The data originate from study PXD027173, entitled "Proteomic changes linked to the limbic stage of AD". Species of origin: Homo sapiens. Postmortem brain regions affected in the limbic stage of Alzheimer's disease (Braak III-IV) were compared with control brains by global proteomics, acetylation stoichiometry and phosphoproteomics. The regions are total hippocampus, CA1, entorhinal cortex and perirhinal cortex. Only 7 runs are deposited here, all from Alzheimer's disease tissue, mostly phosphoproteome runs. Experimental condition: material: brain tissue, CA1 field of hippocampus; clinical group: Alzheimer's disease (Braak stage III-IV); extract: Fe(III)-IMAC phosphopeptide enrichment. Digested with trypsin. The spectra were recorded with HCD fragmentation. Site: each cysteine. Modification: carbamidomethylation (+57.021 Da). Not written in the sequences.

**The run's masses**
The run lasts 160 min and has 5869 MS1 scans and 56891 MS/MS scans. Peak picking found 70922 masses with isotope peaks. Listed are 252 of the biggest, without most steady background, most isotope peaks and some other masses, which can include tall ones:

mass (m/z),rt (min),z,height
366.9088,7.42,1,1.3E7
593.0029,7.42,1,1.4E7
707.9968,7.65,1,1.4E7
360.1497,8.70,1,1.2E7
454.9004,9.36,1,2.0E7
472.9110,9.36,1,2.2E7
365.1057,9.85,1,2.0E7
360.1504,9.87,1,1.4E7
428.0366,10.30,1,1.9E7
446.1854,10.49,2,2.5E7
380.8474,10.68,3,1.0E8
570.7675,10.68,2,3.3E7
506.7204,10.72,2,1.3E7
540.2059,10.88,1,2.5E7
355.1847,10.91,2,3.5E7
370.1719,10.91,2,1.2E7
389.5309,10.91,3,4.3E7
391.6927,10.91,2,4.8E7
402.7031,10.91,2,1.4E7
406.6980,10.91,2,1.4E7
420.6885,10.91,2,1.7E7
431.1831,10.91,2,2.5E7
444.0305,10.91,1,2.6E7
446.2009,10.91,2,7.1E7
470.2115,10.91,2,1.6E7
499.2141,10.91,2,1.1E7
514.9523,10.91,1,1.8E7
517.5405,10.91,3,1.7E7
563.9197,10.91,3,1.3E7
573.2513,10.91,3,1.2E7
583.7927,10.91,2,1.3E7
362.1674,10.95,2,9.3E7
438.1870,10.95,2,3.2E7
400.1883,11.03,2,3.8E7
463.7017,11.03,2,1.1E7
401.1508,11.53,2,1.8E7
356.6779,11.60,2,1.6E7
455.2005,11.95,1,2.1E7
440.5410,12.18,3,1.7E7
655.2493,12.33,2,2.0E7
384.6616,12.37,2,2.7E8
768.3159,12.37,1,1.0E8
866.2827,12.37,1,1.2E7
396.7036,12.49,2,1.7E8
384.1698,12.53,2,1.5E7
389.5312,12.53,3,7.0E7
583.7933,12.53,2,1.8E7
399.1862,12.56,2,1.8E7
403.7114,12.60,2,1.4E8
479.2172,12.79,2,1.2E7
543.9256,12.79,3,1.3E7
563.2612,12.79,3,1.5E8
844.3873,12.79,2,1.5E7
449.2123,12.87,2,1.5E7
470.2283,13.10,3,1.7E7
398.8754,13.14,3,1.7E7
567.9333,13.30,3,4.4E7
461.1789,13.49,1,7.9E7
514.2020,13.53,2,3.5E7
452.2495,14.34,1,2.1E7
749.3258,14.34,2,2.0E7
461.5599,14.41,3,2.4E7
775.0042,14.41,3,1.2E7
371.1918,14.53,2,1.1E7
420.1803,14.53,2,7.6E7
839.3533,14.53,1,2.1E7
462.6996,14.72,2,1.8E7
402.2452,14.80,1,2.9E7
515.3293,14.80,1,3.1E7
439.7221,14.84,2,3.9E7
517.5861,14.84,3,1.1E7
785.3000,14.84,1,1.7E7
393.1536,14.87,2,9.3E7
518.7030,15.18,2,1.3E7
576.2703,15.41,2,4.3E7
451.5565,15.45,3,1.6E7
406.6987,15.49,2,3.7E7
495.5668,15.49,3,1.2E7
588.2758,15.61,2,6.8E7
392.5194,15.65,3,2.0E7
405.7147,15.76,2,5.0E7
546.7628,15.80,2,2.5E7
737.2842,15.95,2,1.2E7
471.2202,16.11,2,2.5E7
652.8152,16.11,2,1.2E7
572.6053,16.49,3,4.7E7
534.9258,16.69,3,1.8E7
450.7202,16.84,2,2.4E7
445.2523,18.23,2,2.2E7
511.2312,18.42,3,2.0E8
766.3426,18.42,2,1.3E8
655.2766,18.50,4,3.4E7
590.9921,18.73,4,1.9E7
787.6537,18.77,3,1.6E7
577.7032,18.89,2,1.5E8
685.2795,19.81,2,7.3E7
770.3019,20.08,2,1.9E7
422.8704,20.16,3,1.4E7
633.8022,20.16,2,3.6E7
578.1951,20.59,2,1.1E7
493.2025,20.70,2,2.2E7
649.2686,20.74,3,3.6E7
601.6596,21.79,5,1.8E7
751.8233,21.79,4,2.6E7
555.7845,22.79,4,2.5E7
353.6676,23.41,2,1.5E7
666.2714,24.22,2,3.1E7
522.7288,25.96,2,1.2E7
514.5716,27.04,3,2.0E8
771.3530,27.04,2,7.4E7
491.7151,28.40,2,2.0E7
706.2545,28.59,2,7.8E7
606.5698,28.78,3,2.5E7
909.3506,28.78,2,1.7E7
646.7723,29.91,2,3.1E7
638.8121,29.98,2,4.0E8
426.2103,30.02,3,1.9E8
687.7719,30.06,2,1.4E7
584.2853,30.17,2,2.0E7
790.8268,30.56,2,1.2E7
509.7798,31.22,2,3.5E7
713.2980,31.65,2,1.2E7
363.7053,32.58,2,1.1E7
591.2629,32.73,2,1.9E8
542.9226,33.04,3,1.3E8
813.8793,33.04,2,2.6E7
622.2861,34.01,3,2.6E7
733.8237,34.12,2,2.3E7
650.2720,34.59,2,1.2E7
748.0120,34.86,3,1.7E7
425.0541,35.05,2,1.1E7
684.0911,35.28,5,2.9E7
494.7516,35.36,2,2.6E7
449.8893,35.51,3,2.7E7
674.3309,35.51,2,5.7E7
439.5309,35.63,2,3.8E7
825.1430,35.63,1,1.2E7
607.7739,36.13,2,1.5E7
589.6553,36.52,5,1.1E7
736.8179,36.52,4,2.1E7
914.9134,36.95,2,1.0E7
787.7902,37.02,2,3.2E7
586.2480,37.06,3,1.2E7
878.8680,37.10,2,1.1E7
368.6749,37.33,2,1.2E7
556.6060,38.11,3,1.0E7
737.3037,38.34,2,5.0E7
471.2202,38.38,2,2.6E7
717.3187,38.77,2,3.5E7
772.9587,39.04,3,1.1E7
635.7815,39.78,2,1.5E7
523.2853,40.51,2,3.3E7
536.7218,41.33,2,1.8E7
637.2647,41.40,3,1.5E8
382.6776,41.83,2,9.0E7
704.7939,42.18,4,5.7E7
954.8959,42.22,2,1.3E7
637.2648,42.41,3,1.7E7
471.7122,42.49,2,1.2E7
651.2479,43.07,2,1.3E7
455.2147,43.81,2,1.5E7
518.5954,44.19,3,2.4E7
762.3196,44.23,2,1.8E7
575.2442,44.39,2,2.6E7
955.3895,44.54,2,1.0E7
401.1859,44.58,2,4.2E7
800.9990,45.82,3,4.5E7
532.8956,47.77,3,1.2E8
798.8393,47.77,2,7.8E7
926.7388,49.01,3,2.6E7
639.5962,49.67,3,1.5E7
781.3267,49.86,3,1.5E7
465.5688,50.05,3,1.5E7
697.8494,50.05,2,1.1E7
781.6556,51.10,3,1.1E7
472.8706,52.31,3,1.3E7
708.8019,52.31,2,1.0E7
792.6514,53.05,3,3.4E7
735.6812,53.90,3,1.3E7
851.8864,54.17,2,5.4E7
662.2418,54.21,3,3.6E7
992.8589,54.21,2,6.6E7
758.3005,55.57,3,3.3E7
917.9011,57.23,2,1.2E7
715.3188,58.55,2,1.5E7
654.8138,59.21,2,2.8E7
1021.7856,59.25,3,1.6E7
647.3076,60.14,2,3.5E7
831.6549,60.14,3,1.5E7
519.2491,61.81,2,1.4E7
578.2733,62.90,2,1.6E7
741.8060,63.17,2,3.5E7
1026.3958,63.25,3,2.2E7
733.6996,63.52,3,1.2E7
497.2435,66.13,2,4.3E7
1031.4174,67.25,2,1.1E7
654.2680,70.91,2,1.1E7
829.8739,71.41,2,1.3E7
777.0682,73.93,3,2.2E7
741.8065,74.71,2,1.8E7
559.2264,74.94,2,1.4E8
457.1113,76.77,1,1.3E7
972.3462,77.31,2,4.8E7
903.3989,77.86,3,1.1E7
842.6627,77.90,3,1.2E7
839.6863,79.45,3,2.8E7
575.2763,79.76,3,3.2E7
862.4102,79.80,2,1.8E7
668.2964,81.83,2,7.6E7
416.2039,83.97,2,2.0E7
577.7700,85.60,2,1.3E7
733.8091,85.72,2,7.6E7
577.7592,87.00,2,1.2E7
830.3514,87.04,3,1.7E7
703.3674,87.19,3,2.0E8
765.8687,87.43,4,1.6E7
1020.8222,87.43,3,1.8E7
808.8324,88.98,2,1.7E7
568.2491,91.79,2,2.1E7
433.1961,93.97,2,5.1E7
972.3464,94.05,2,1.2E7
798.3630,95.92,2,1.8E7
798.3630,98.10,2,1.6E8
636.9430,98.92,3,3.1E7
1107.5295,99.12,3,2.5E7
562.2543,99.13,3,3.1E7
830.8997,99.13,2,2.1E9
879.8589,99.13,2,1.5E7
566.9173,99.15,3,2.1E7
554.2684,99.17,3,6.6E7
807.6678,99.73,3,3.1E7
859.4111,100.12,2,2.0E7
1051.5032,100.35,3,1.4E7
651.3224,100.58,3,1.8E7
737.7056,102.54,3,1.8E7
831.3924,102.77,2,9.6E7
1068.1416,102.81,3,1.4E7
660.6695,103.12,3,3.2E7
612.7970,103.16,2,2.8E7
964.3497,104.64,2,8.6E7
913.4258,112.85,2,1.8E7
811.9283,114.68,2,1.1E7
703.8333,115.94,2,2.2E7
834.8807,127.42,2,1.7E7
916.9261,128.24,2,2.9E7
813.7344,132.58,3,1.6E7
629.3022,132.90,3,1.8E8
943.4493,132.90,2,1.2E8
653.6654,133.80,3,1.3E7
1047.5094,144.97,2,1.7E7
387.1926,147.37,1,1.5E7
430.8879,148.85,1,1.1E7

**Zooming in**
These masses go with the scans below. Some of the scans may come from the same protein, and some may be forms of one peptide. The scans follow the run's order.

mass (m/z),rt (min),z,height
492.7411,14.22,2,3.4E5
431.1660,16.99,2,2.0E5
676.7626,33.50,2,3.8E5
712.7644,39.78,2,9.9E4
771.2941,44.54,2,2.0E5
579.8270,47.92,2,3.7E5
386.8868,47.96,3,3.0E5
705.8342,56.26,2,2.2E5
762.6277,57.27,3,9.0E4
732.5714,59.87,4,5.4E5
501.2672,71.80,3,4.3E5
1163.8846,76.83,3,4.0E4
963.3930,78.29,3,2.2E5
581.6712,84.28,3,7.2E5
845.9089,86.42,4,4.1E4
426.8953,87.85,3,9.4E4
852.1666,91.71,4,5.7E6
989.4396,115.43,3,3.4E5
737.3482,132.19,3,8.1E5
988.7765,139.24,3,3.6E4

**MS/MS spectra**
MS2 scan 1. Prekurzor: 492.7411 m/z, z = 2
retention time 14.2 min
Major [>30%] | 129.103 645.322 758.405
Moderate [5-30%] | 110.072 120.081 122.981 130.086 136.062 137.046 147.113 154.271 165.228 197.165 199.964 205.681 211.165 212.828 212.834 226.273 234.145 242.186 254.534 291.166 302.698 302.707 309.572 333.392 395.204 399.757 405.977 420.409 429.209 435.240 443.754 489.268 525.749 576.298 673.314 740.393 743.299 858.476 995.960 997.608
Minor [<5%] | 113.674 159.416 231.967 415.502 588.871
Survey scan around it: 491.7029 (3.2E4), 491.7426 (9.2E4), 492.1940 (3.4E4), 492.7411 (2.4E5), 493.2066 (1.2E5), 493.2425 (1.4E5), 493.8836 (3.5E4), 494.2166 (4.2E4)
Peak assignments: [(147.113, "y1+"), (234.145, "y2+"), (291.166, "y3+"), (489.268, "y5+"), (576.298, "y6+"), (743.299, "y7+"), (242.186, "b2+"), (129.103, "y1-H2O+"), (130.086, "y1-NH3+"), (645.322, "y7-H3PO4+"), (758.405, "y8-H3PO4+"), (740.393, "b8-H3PO4+"), (443.754, "p-H3PO4++")]
Assignment: KIS[Phospho]SPTGSK
Probability: 80%
Other contenders: KISS[Phospho]PTGSK (15%)
Same sequence; the site is what is uncertain.

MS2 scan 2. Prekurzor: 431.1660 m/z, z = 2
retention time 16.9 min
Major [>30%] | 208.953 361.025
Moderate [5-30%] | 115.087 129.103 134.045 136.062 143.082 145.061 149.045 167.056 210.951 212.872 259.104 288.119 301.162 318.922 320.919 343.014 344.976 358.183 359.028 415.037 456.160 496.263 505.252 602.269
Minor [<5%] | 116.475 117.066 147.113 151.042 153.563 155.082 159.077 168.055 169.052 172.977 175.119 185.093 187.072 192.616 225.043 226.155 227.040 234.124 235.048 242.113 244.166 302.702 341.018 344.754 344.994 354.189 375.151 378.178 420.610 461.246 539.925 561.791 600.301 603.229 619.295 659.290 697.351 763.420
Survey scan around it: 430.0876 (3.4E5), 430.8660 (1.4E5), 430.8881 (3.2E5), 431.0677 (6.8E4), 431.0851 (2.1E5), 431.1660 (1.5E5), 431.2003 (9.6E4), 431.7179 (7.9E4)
Peak assignments: [(175.119, "y1+"), (456.160, "y4+"), (603.229, "y5+"), (145.061, "b2+"), (259.104, "b3+"), (301.162, "y3-H3PO4+"), (358.183, "y4-H3PO4+"), (505.252, "y5-H3PO4+"), (619.295, "y6-H3PO4+"), (117.066, "a2+")]
Assignment: SGNFGGS[Phospho]R
Probability: 90%

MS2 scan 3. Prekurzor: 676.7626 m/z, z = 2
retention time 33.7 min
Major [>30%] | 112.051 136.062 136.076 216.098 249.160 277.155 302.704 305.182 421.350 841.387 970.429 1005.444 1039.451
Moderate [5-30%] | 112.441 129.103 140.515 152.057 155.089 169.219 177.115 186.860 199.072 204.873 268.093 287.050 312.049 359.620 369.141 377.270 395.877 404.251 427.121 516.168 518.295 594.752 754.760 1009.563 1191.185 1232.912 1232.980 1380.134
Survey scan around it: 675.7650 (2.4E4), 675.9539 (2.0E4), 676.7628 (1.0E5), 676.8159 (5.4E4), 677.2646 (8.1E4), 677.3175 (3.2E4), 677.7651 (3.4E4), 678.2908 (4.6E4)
Peak assignments: [(305.182, "y3+"), (404.251, "y4+"), (518.295, "y5+"), (841.387, "y7+"), (970.429, "y8+"), (216.098, "b2+"), (129.103, "y1-H2O+"), (1039.451, "y9-H3PO4+"), (199.072, "b2-NH3+"), (136.076, "imm(Y)")]
Assignment: SQS[Phospho]EYCNVGTK
Probability: 99%

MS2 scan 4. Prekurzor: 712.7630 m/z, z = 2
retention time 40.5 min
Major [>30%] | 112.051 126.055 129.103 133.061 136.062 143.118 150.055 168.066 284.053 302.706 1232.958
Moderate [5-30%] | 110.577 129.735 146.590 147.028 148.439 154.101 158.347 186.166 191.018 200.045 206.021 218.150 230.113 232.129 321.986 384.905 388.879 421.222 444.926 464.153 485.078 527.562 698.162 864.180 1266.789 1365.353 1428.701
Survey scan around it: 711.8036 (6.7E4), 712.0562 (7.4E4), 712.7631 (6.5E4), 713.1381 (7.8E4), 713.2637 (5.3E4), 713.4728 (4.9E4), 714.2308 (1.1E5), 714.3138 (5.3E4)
Peak assignments: none made
Assignment: no reliable match

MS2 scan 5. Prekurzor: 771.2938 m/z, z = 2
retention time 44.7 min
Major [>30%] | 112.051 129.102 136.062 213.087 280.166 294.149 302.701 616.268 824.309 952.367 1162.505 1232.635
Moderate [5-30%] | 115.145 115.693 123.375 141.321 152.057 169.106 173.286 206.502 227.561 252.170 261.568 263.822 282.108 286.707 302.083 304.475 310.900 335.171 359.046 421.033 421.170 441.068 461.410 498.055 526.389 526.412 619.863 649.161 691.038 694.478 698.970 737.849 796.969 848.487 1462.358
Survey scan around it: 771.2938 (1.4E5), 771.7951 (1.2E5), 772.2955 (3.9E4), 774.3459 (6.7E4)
Peak assignments: [(294.149, "y2+"), (824.309, "y7+"), (952.367, "y8+"), (1162.505, "y10+"), (213.087, "b2+"), (129.102, "y1-H2O+"), (616.268, "y11-H3PO4++"), (282.108, "b3-H3PO4+")]
Assignment: DPS[Phospho]PIQDGNEDM[Oxidation]K
Probability: 90%

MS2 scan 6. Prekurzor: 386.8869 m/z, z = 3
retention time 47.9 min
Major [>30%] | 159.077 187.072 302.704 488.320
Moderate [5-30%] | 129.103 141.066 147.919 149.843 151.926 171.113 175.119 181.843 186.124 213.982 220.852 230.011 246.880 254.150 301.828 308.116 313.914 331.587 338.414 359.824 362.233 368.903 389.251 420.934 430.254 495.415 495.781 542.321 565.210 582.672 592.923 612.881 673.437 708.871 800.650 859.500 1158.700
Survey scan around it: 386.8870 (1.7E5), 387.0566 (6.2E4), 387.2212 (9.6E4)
Peak assignments: [(175.119, "y1+"), (389.251, "y3+"), (488.320, "y4+"), (673.437, "y6+"), (859.500, "y8+"), (430.254, "y8++"), (187.072, "b2+"), (186.124, "y3-H2O++"), (159.077, "a2+"), (171.113, "internal-IG")]
Assignment: DAIGEGKVTLR
Probability: 99%

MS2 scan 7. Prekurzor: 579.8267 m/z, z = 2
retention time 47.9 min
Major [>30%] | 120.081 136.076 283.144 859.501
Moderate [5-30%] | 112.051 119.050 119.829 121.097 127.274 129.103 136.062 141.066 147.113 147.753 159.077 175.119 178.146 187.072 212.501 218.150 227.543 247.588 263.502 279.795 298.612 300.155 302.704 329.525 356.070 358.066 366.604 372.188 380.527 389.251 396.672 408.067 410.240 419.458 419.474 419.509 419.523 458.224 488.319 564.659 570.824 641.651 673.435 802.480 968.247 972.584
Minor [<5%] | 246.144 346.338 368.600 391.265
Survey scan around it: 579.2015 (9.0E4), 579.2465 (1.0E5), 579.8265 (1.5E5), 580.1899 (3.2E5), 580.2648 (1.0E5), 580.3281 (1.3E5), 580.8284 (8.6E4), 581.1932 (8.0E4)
The same neutral mass as scan 6, at another charge and at about the same time. Recurring here: scan 6's b2+, y1+, y3+, y4+, y6+ and y8+.
Peak assignments: [(175.119, "y1+"), (389.251, "y3+"), (488.319, "y4+"), (673.435, "y6+"), (802.480, "y7+"), (859.501, "y8+"), (972.584, "y9+"), (187.072, "b2+"), (300.155, "b3+"), (159.077, "a2+"), (570.824, "p-H2O++"), (372.188, "internal-GEGK")]
Assignment: DAIGEGKVTLR
Probability: 99%

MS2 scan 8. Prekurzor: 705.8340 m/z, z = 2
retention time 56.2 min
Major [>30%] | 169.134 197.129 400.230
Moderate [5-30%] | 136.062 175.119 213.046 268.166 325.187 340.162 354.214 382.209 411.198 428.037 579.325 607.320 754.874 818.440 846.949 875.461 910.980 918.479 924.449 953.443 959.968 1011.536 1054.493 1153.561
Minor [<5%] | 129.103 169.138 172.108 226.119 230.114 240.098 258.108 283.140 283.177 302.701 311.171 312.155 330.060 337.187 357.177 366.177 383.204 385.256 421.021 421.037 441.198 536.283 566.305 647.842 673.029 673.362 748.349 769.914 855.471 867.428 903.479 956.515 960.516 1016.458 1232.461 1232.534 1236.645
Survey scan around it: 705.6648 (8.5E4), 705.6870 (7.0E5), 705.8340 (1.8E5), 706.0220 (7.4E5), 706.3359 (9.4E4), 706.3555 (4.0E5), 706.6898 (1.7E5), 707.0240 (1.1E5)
Peak assignments: [(175.119, "y1+"), (385.256, "y3+"), (953.443, "y9+"), (1054.493, "y10+"), (1153.561, "y11+"), (258.108, "b2+"), (357.177, "b3+"), (855.471, "y9-H3PO4+"), (956.515, "y10-H3PO4+"), (240.098, "b2-H2O+"), (441.198, "b4-NH3+"), (230.114, "a2+")]
Assignment: QEVTGSSAVS[Phospho]PIR
Probability: 55%
Other contenders: QEVTGSS[Phospho]AVSPIR (15%); QEVTGS[Phospho]SAVSPIR (15%)
Same sequence; the site is what is uncertain.

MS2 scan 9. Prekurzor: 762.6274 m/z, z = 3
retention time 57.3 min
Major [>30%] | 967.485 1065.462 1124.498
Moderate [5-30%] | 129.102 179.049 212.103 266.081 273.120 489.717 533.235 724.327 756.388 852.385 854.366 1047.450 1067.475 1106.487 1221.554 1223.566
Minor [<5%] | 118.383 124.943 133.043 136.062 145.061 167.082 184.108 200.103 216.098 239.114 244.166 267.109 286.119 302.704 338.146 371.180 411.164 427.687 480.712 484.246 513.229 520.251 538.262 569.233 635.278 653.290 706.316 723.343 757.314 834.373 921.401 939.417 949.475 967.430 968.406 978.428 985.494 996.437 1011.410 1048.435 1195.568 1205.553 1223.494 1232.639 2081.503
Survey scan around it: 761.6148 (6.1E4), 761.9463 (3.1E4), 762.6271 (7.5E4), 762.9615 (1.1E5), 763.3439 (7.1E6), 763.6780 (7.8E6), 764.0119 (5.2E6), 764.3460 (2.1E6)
Peak assignments: [(653.290, "y7+"), (854.366, "y10+"), (427.687, "y10++"), (968.406, "y12+"), (1065.462, "y13+"), (533.235, "y13++"), (757.314, "y18++"), (635.278, "y7-H2O+"), (1047.450, "y13-H2O+"), (1048.435, "y13-NH3+")]
Assignment: NM[Oxidation]GGPY[Phospho]GGGNYGPGGSGGSGGYGGR
Probability: 55%
Other contenders: NM[Oxidation]GGPYGGGNY[Phospho]GPGGSGGSGGYGGR (5%)
Same sequence; the site is what is uncertain.

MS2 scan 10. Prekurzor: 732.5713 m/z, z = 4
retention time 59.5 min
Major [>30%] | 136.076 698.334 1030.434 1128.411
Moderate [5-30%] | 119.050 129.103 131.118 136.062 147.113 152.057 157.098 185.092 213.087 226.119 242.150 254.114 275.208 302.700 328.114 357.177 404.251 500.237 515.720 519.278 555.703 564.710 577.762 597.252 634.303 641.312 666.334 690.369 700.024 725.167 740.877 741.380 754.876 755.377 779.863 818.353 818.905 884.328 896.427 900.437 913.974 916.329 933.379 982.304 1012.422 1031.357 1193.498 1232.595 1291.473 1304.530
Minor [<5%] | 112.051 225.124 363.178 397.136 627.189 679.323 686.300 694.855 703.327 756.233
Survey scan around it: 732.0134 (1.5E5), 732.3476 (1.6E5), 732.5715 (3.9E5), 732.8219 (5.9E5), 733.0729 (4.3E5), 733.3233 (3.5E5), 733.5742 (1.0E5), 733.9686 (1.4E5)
Peak assignments: [(147.113, "y1+"), (275.208, "y2+"), (404.251, "y3+"), (519.278, "y4+"), (634.303, "y5+"), (916.329, "y7+"), (1031.357, "y8+"), (1128.411, "y9+"), (564.710, "y9++"), (1291.473, "y10+"), (242.150, "b3+"), (741.380, "b7+"), (641.312, "b12++"), (698.334, "b13++"), (754.876, "b14++"), (818.905, "b15++"), (900.437, "b16++"), (129.103, "y1-H2O+"), (703.327, "y6-H3PO4+"), (818.353, "y7-H3PO4+"), (933.379, "y8-H3PO4+"), (1030.434, "y9-H3PO4+"), (515.720, "y9-H3PO4++"), (555.703, "y9-H2O++"), (1193.498, "y10-H3PO4+"), (597.252, "y10-H3PO4++"), (185.092, "internal-PD-CO"), (213.087, "internal-PD"), (226.119, "internal-PQ"), (328.114, "internal-PDD"), (363.178, "internal-PQH"), (500.237, "internal-PQHH"), (725.167, "internal-PDDS[Phospho]DD"), (136.076, "imm(Y)"), (755.377, "b14++ M+1")]
Assignment: AGIPQHHPPM[Oxidation]AQNLQYPDDS[Phospho]DDEKK
Probability: 99%

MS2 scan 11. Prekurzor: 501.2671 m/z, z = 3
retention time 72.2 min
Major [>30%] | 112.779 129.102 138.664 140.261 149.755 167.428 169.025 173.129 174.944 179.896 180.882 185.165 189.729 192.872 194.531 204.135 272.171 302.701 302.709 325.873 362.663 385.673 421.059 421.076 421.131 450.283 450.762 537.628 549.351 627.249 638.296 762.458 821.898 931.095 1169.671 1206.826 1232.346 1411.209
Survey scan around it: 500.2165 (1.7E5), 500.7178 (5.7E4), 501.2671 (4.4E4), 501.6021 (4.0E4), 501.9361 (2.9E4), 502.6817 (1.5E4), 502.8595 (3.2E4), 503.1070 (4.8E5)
Peak assignments: [(272.171, "y2+"), (627.249, "y5+"), (450.283, "b4+"), (549.351, "b5+"), (762.458, "b7+")]
Assignment: RPPVVVNLSTS[Phospho]PR
Probability: 75%
Other contenders: RPPVVVNLS[Phospho]TSPR (10%)
Same sequence; the site is what is uncertain.

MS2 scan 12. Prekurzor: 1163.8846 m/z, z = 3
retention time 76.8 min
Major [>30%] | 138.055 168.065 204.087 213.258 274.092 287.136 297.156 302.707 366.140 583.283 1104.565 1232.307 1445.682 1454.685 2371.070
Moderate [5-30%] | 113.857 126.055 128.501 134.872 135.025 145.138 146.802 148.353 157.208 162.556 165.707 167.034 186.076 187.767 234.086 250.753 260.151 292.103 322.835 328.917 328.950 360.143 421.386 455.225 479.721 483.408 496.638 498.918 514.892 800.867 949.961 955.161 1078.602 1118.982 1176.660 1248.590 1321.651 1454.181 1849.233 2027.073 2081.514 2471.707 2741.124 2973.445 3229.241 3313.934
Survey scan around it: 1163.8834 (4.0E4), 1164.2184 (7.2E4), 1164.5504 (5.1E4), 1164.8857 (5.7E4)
Peak assignments: [(1104.565, "y12+"), (1445.682, "y15+"), (1454.181, "y29++"), (287.136, "b3+"), (455.225, "b5+"), (583.283, "b6+"), (1321.651, "b27-H3PO4++"), (1454.685, "y29++ M+1")]
Assignment: TGQPAQPAPSAQQPPRPPAS[Phospho]PDEPSVAASSVGSSR
Probability: 50%
Other contenders: TGQPAQPAPS[Phospho]AQQPPRPPASPDEPSVAASSVGSSR (10%)
Same sequence; the site is what is uncertain.

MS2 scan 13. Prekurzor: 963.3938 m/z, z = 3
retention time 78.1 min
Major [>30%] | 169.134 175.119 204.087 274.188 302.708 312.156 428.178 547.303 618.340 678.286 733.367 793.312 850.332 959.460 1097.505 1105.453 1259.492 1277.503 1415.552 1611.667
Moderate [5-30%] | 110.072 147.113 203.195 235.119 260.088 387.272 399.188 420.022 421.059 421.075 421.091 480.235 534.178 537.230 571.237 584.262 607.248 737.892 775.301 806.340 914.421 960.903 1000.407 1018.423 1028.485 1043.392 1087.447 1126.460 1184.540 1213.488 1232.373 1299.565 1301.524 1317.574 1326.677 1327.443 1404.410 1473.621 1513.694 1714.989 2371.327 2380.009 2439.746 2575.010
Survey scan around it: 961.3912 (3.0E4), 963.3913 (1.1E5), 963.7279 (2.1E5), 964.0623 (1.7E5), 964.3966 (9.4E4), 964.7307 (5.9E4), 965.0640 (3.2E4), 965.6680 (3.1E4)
Peak assignments: [(175.119, "y1+"), (274.188, "y2+"), (387.272, "y3+"), (547.303, "y4+"), (618.340, "y5+"), (733.367, "y6+"), (959.460, "y8+"), (480.235, "y8++"), (1126.460, "y9+"), (1213.488, "y10+"), (1415.552, "y12+"), (1611.667, "y14+"), (806.340, "y14++"), (235.119, "b2+"), (204.087, "b4++"), (607.248, "b6+"), (678.286, "b7+"), (793.312, "b8+"), (850.332, "b9+"), (1018.423, "b11+"), (1105.453, "b12+"), (1277.503, "b14+"), (1473.621, "b16+"), (1028.485, "y9-H3PO4+"), (1317.574, "y12-H3PO4+"), (1513.694, "y14-H3PO4+"), (775.301, "b8-H2O+"), (1000.407, "b11-H2O+"), (1087.447, "b12-H2O+"), (1259.492, "b14-H2O+"), (260.088, "internal-SGD"), (312.156, "internal-DPV"), (399.188, "internal-PVDS"), (428.178, "internal-PASGD"), (110.072, "imm(H)")]
Assignment: HPGDEAAN[Deamidated]GPASGDPVDSSS[Phospho]PEDACIVR
Probability: 90%

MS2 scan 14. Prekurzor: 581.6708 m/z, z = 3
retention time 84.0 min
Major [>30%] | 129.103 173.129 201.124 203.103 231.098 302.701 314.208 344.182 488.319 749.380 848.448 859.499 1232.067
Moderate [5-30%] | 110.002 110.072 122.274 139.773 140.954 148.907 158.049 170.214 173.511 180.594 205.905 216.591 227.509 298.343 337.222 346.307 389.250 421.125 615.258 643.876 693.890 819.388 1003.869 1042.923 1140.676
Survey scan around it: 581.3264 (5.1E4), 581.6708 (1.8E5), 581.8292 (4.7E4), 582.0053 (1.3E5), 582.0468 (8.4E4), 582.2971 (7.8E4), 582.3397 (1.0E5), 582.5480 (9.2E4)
Compared with scan 6, the neutral mass is about 584.35 Da heavier. The peaks in common include scan 6's y3+, y4+ and y8+.
Peak assignments: [(389.250, "y3+"), (488.319, "y4+"), (337.222, "y6++"), (859.499, "y8+"), (643.876, "y12++"), (231.098, "b2+"), (344.182, "b3+"), (203.103, "a2+"), (314.208, "internal-VTL")]
Assignment: TELLKDAIGEGKVTLR
Probability: 90%

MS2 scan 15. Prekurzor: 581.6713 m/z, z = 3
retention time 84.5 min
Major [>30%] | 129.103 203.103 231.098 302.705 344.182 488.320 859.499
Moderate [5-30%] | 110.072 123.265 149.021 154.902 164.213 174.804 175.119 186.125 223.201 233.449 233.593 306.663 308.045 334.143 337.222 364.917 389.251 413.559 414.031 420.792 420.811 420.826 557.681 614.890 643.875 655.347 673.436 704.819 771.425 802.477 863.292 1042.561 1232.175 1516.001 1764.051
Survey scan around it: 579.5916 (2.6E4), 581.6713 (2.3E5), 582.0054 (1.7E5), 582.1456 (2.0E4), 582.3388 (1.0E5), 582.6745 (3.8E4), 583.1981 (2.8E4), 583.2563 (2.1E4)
The same precursor as scan 14. Shared peaks include scan 14's b2+, b3+, y3+, y4+, y6++, y8+ and y12++.
Peak assignments: [(175.119, "y1+"), (389.251, "y3+"), (488.320, "y4+"), (673.436, "y6+"), (337.222, "y6++"), (802.477, "y7+"), (859.499, "y8+"), (643.875, "y12++"), (231.098, "b2+"), (344.182, "b3+"), (771.425, "b7+"), (186.125, "y3-H2O++"), (203.103, "a2+")]
Assignment: TELLKDAIGEGKVTLR
Probability: 99%

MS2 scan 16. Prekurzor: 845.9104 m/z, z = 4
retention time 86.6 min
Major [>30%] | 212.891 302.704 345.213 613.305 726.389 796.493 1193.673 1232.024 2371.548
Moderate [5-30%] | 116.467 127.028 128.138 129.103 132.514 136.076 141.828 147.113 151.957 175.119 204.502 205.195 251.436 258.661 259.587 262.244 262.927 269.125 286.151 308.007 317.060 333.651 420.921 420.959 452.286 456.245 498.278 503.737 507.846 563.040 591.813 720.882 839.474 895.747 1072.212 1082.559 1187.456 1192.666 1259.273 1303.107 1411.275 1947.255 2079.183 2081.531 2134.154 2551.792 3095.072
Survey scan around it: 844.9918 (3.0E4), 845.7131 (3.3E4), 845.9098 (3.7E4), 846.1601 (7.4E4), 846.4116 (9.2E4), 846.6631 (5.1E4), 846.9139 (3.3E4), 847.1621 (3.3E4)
Peak assignments: [(147.113, "y1+"), (345.213, "y3+"), (796.493, "y7+"), (1192.666, "y12+"), (498.278, "b6+"), (613.305, "b7+"), (726.389, "b8+"), (839.474, "b9+"), (129.103, "y1-H2O+"), (456.245, "y4-NH3+"), (1082.559, "b12-H3PO4+"), (269.125, "internal-PGGG"), (452.286, "internal-QPLL")]
Assignment: RGAAAADLLSSS[Phospho]PESQHGGTQSPGGGQPLLQPTK
Probability: 35%
Other contenders: RGAAAADLLS[Phospho]SSPESQHGGTQSPGGGQPLLQPTK (25%); RGAAAADLLSS[Phospho]SPESQHGGTQSPGGGQPLLQPTK (15%); RGAAAADLLSSSPESQHGGTQS[Phospho]PGGGQPLLQPTK (10%)
Same sequence; the site is what is uncertain.

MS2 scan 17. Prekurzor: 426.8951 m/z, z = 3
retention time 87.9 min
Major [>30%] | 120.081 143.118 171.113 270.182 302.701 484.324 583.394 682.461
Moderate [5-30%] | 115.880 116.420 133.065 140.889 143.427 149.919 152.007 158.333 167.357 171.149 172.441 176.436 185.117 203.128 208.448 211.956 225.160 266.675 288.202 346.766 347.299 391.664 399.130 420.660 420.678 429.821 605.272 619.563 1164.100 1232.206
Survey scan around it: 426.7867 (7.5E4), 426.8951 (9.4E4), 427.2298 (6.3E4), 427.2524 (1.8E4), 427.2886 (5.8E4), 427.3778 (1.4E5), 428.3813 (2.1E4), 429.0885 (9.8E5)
Peak assignments: none made
Assignment: none found

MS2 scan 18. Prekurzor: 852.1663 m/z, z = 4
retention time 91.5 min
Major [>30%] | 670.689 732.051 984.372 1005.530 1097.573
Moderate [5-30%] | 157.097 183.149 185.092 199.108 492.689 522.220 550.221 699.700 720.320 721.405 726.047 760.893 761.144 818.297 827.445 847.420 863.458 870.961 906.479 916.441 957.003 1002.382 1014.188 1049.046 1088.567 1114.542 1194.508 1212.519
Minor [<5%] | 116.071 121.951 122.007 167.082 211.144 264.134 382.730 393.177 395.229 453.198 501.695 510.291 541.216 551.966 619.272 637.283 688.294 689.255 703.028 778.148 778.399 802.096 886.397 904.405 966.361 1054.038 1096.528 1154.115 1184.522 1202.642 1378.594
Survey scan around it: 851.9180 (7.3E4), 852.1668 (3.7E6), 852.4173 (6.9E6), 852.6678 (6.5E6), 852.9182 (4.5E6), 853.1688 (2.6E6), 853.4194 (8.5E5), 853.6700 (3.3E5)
Peak assignments: none made
Assignment: none found

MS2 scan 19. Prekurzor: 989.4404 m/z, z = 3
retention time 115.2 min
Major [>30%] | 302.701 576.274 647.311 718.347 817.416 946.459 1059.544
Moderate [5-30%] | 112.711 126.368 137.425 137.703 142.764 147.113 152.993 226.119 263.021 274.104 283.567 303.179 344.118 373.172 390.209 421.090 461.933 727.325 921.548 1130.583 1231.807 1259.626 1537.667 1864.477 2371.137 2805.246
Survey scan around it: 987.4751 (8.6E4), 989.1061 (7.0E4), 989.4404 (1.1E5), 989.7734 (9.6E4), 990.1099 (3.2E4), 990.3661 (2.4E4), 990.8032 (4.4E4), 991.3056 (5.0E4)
Peak assignments: [(303.179, "y3+"), (390.209, "y4+"), (576.274, "y6+"), (647.311, "y7+"), (718.347, "y8+"), (817.416, "y9+"), (946.459, "y10+"), (1059.544, "y11+"), (1130.583, "y12+"), (1259.626, "y13+"), (373.172, "b4+"), (727.325, "b7+"), (226.119, "b3-H2O+"), (1537.667, "b16-H3PO4+"), (274.104, "internal-SGE")]
Assignment: VSGEPQQ[Deamidated]S[Phospho]GDGSLSPQAEAIEVAAGESAGR isolated at M+1
Probability: 45%
Other contenders: VSGEPQ[Deamidated]QS[Phospho]GDGSLSPQAEAIEVAAGESAGR isolated at M+1 (35%); VSGEPQQS[Phospho]GDGSLSPQ[Deamidated]AEAIEVAAGESAGR isolated at M+1 (5%)

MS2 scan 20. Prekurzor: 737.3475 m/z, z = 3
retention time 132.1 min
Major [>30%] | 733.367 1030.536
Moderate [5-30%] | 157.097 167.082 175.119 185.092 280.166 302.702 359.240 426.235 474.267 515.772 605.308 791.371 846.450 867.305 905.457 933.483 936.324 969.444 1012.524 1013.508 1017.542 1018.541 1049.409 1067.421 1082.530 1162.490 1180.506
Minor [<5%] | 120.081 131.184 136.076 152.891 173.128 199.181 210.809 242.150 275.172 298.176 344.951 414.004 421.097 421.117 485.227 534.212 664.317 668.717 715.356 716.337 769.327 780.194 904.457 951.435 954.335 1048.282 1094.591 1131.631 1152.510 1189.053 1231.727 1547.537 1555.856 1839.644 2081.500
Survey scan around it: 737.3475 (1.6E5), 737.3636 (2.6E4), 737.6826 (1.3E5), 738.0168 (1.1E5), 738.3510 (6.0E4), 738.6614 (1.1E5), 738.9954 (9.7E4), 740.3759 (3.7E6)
Peak assignments: [(175.119, "y1+"), (359.240, "y3+"), (474.267, "y4+"), (605.308, "y5+"), (733.367, "y6+"), (846.450, "y7+"), (933.483, "y8+"), (1030.536, "y9+"), (515.772, "y9++"), (867.305, "b7+"), (954.335, "b8+"), (1067.421, "b9+"), (534.212, "b9++"), (1180.506, "b10+"), (715.356, "y6-H2O+"), (716.337, "y6-NH3+"), (1012.524, "y9-H2O+"), (1013.508, "y9-NH3+"), (769.327, "b7-H3PO4+"), (936.324, "b8-H2O+"), (969.444, "b9-H3PO4+"), (1049.409, "b9-H2O+"), (485.227, "b9-H3PO4++"), (1082.530, "b10-H3PO4+"), (1162.490, "b10-H2O+"), (1152.510, "a10+"), (157.097, "internal-PS-CO"), (167.082, "internal-PS-H2O"), (185.092, "internal-PS"), (242.150, "internal-LQ"), (280.166, "internal-LPS-H2O"), (298.176, "internal-LPS"), (426.235, "internal-PSLQ"), (136.076, "imm(Y)")]
Assignment: SNS[Phospho]PTHYSLLPSLQMDALR
Probability: 80%
Other contenders: SNSPT[Phospho]HYSLLPSLQMDALR (10%)
Same sequence; the site is what is uncertain.

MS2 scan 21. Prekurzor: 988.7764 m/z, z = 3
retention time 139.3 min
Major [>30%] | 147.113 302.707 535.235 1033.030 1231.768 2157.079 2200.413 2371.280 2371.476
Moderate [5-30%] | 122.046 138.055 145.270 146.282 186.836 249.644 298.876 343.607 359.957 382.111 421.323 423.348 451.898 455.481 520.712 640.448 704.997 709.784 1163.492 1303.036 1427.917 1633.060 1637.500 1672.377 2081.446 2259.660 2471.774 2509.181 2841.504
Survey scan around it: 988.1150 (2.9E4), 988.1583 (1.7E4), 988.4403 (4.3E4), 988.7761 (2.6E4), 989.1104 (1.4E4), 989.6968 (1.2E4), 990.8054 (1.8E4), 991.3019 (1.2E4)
Peak assignments: none made
Assignment: unidentified

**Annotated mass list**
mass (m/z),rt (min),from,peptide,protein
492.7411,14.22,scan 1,KIS[Phospho]SPTGSK (site uncertain),PHB2
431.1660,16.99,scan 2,SGNFGGS[Phospho]R,HNRNPA2B1
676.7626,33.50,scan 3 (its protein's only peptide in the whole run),SQS[Phospho]EYCNVGTK,WDFY3 (rests on one peptide)
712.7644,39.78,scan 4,no label,-
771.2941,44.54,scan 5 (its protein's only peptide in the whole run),DPS[Phospho]PIQDGNEDM[Oxidation]K,CAMK4 (rests on one peptide)
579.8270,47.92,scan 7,DAIGEGKVTLR,MOG
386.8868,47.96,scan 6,DAIGEGKVTLR,MOG
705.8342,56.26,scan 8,QEVTGSSAVS[Phospho]PIR (site uncertain),CNKSR2
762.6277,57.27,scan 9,NM[Oxidation]GGPY[Phospho]GGGNYGPGGSGGSGGYGGR (uncertain),"HNRNPA2B1, if the peptide is right"
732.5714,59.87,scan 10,AGIPQHHPPM[Oxidation]AQNLQYPDDS[Phospho]DDEKK,NECTIN1
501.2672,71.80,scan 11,RPPVVVNLSTS[Phospho]PR (site uncertain),AJM1
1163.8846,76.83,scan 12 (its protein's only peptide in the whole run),TGQPAQPAPSAQQPPRPPAS[Phospho]PDEPSVAASSVGSSR (only a guess),"MTCL2, if the peptide is right (rests on one peptide)"
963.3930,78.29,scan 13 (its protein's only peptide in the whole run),HPGDEAAN[Deamidated]GPASGDPVDSSS[Phospho]PEDACIVR,SMPD3 (rests on one peptide)
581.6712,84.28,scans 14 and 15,TELLKDAIGEGKVTLR,MOG
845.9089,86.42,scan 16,RGAAAADLLSSS[Phospho]PESQHGGTQSPGGGQPLLQPTK (site uncertain),PTPN23
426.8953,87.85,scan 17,no label,-
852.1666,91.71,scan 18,no label,-
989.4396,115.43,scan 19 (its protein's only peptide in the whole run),VSGEPQQ[Deamidated]S[Phospho]GDGSLSPQAEAIEVAAGESAGR isolated at M+1 (uncertain),CLIC6 (rests on one peptide)
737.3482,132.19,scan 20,SNS[Phospho]PTHYSLLPSLQMDALR (site uncertain),CNKSR2
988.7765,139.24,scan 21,no label,-

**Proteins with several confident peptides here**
- Scans 6, 7, 14 and 15: 2 peptides of Myelin-oligodendrocyte glycoprotein (MOG, Q16653). These scans cover residues 98-113 of its 247 residues.
- Scans 8 and 20: 2 peptides of Connector enhancer of kinase suppressor of ras 2 (CNKSR2, Q8WXI2). These scans cover residues 503-521 and 747-759 of its 1034 residues.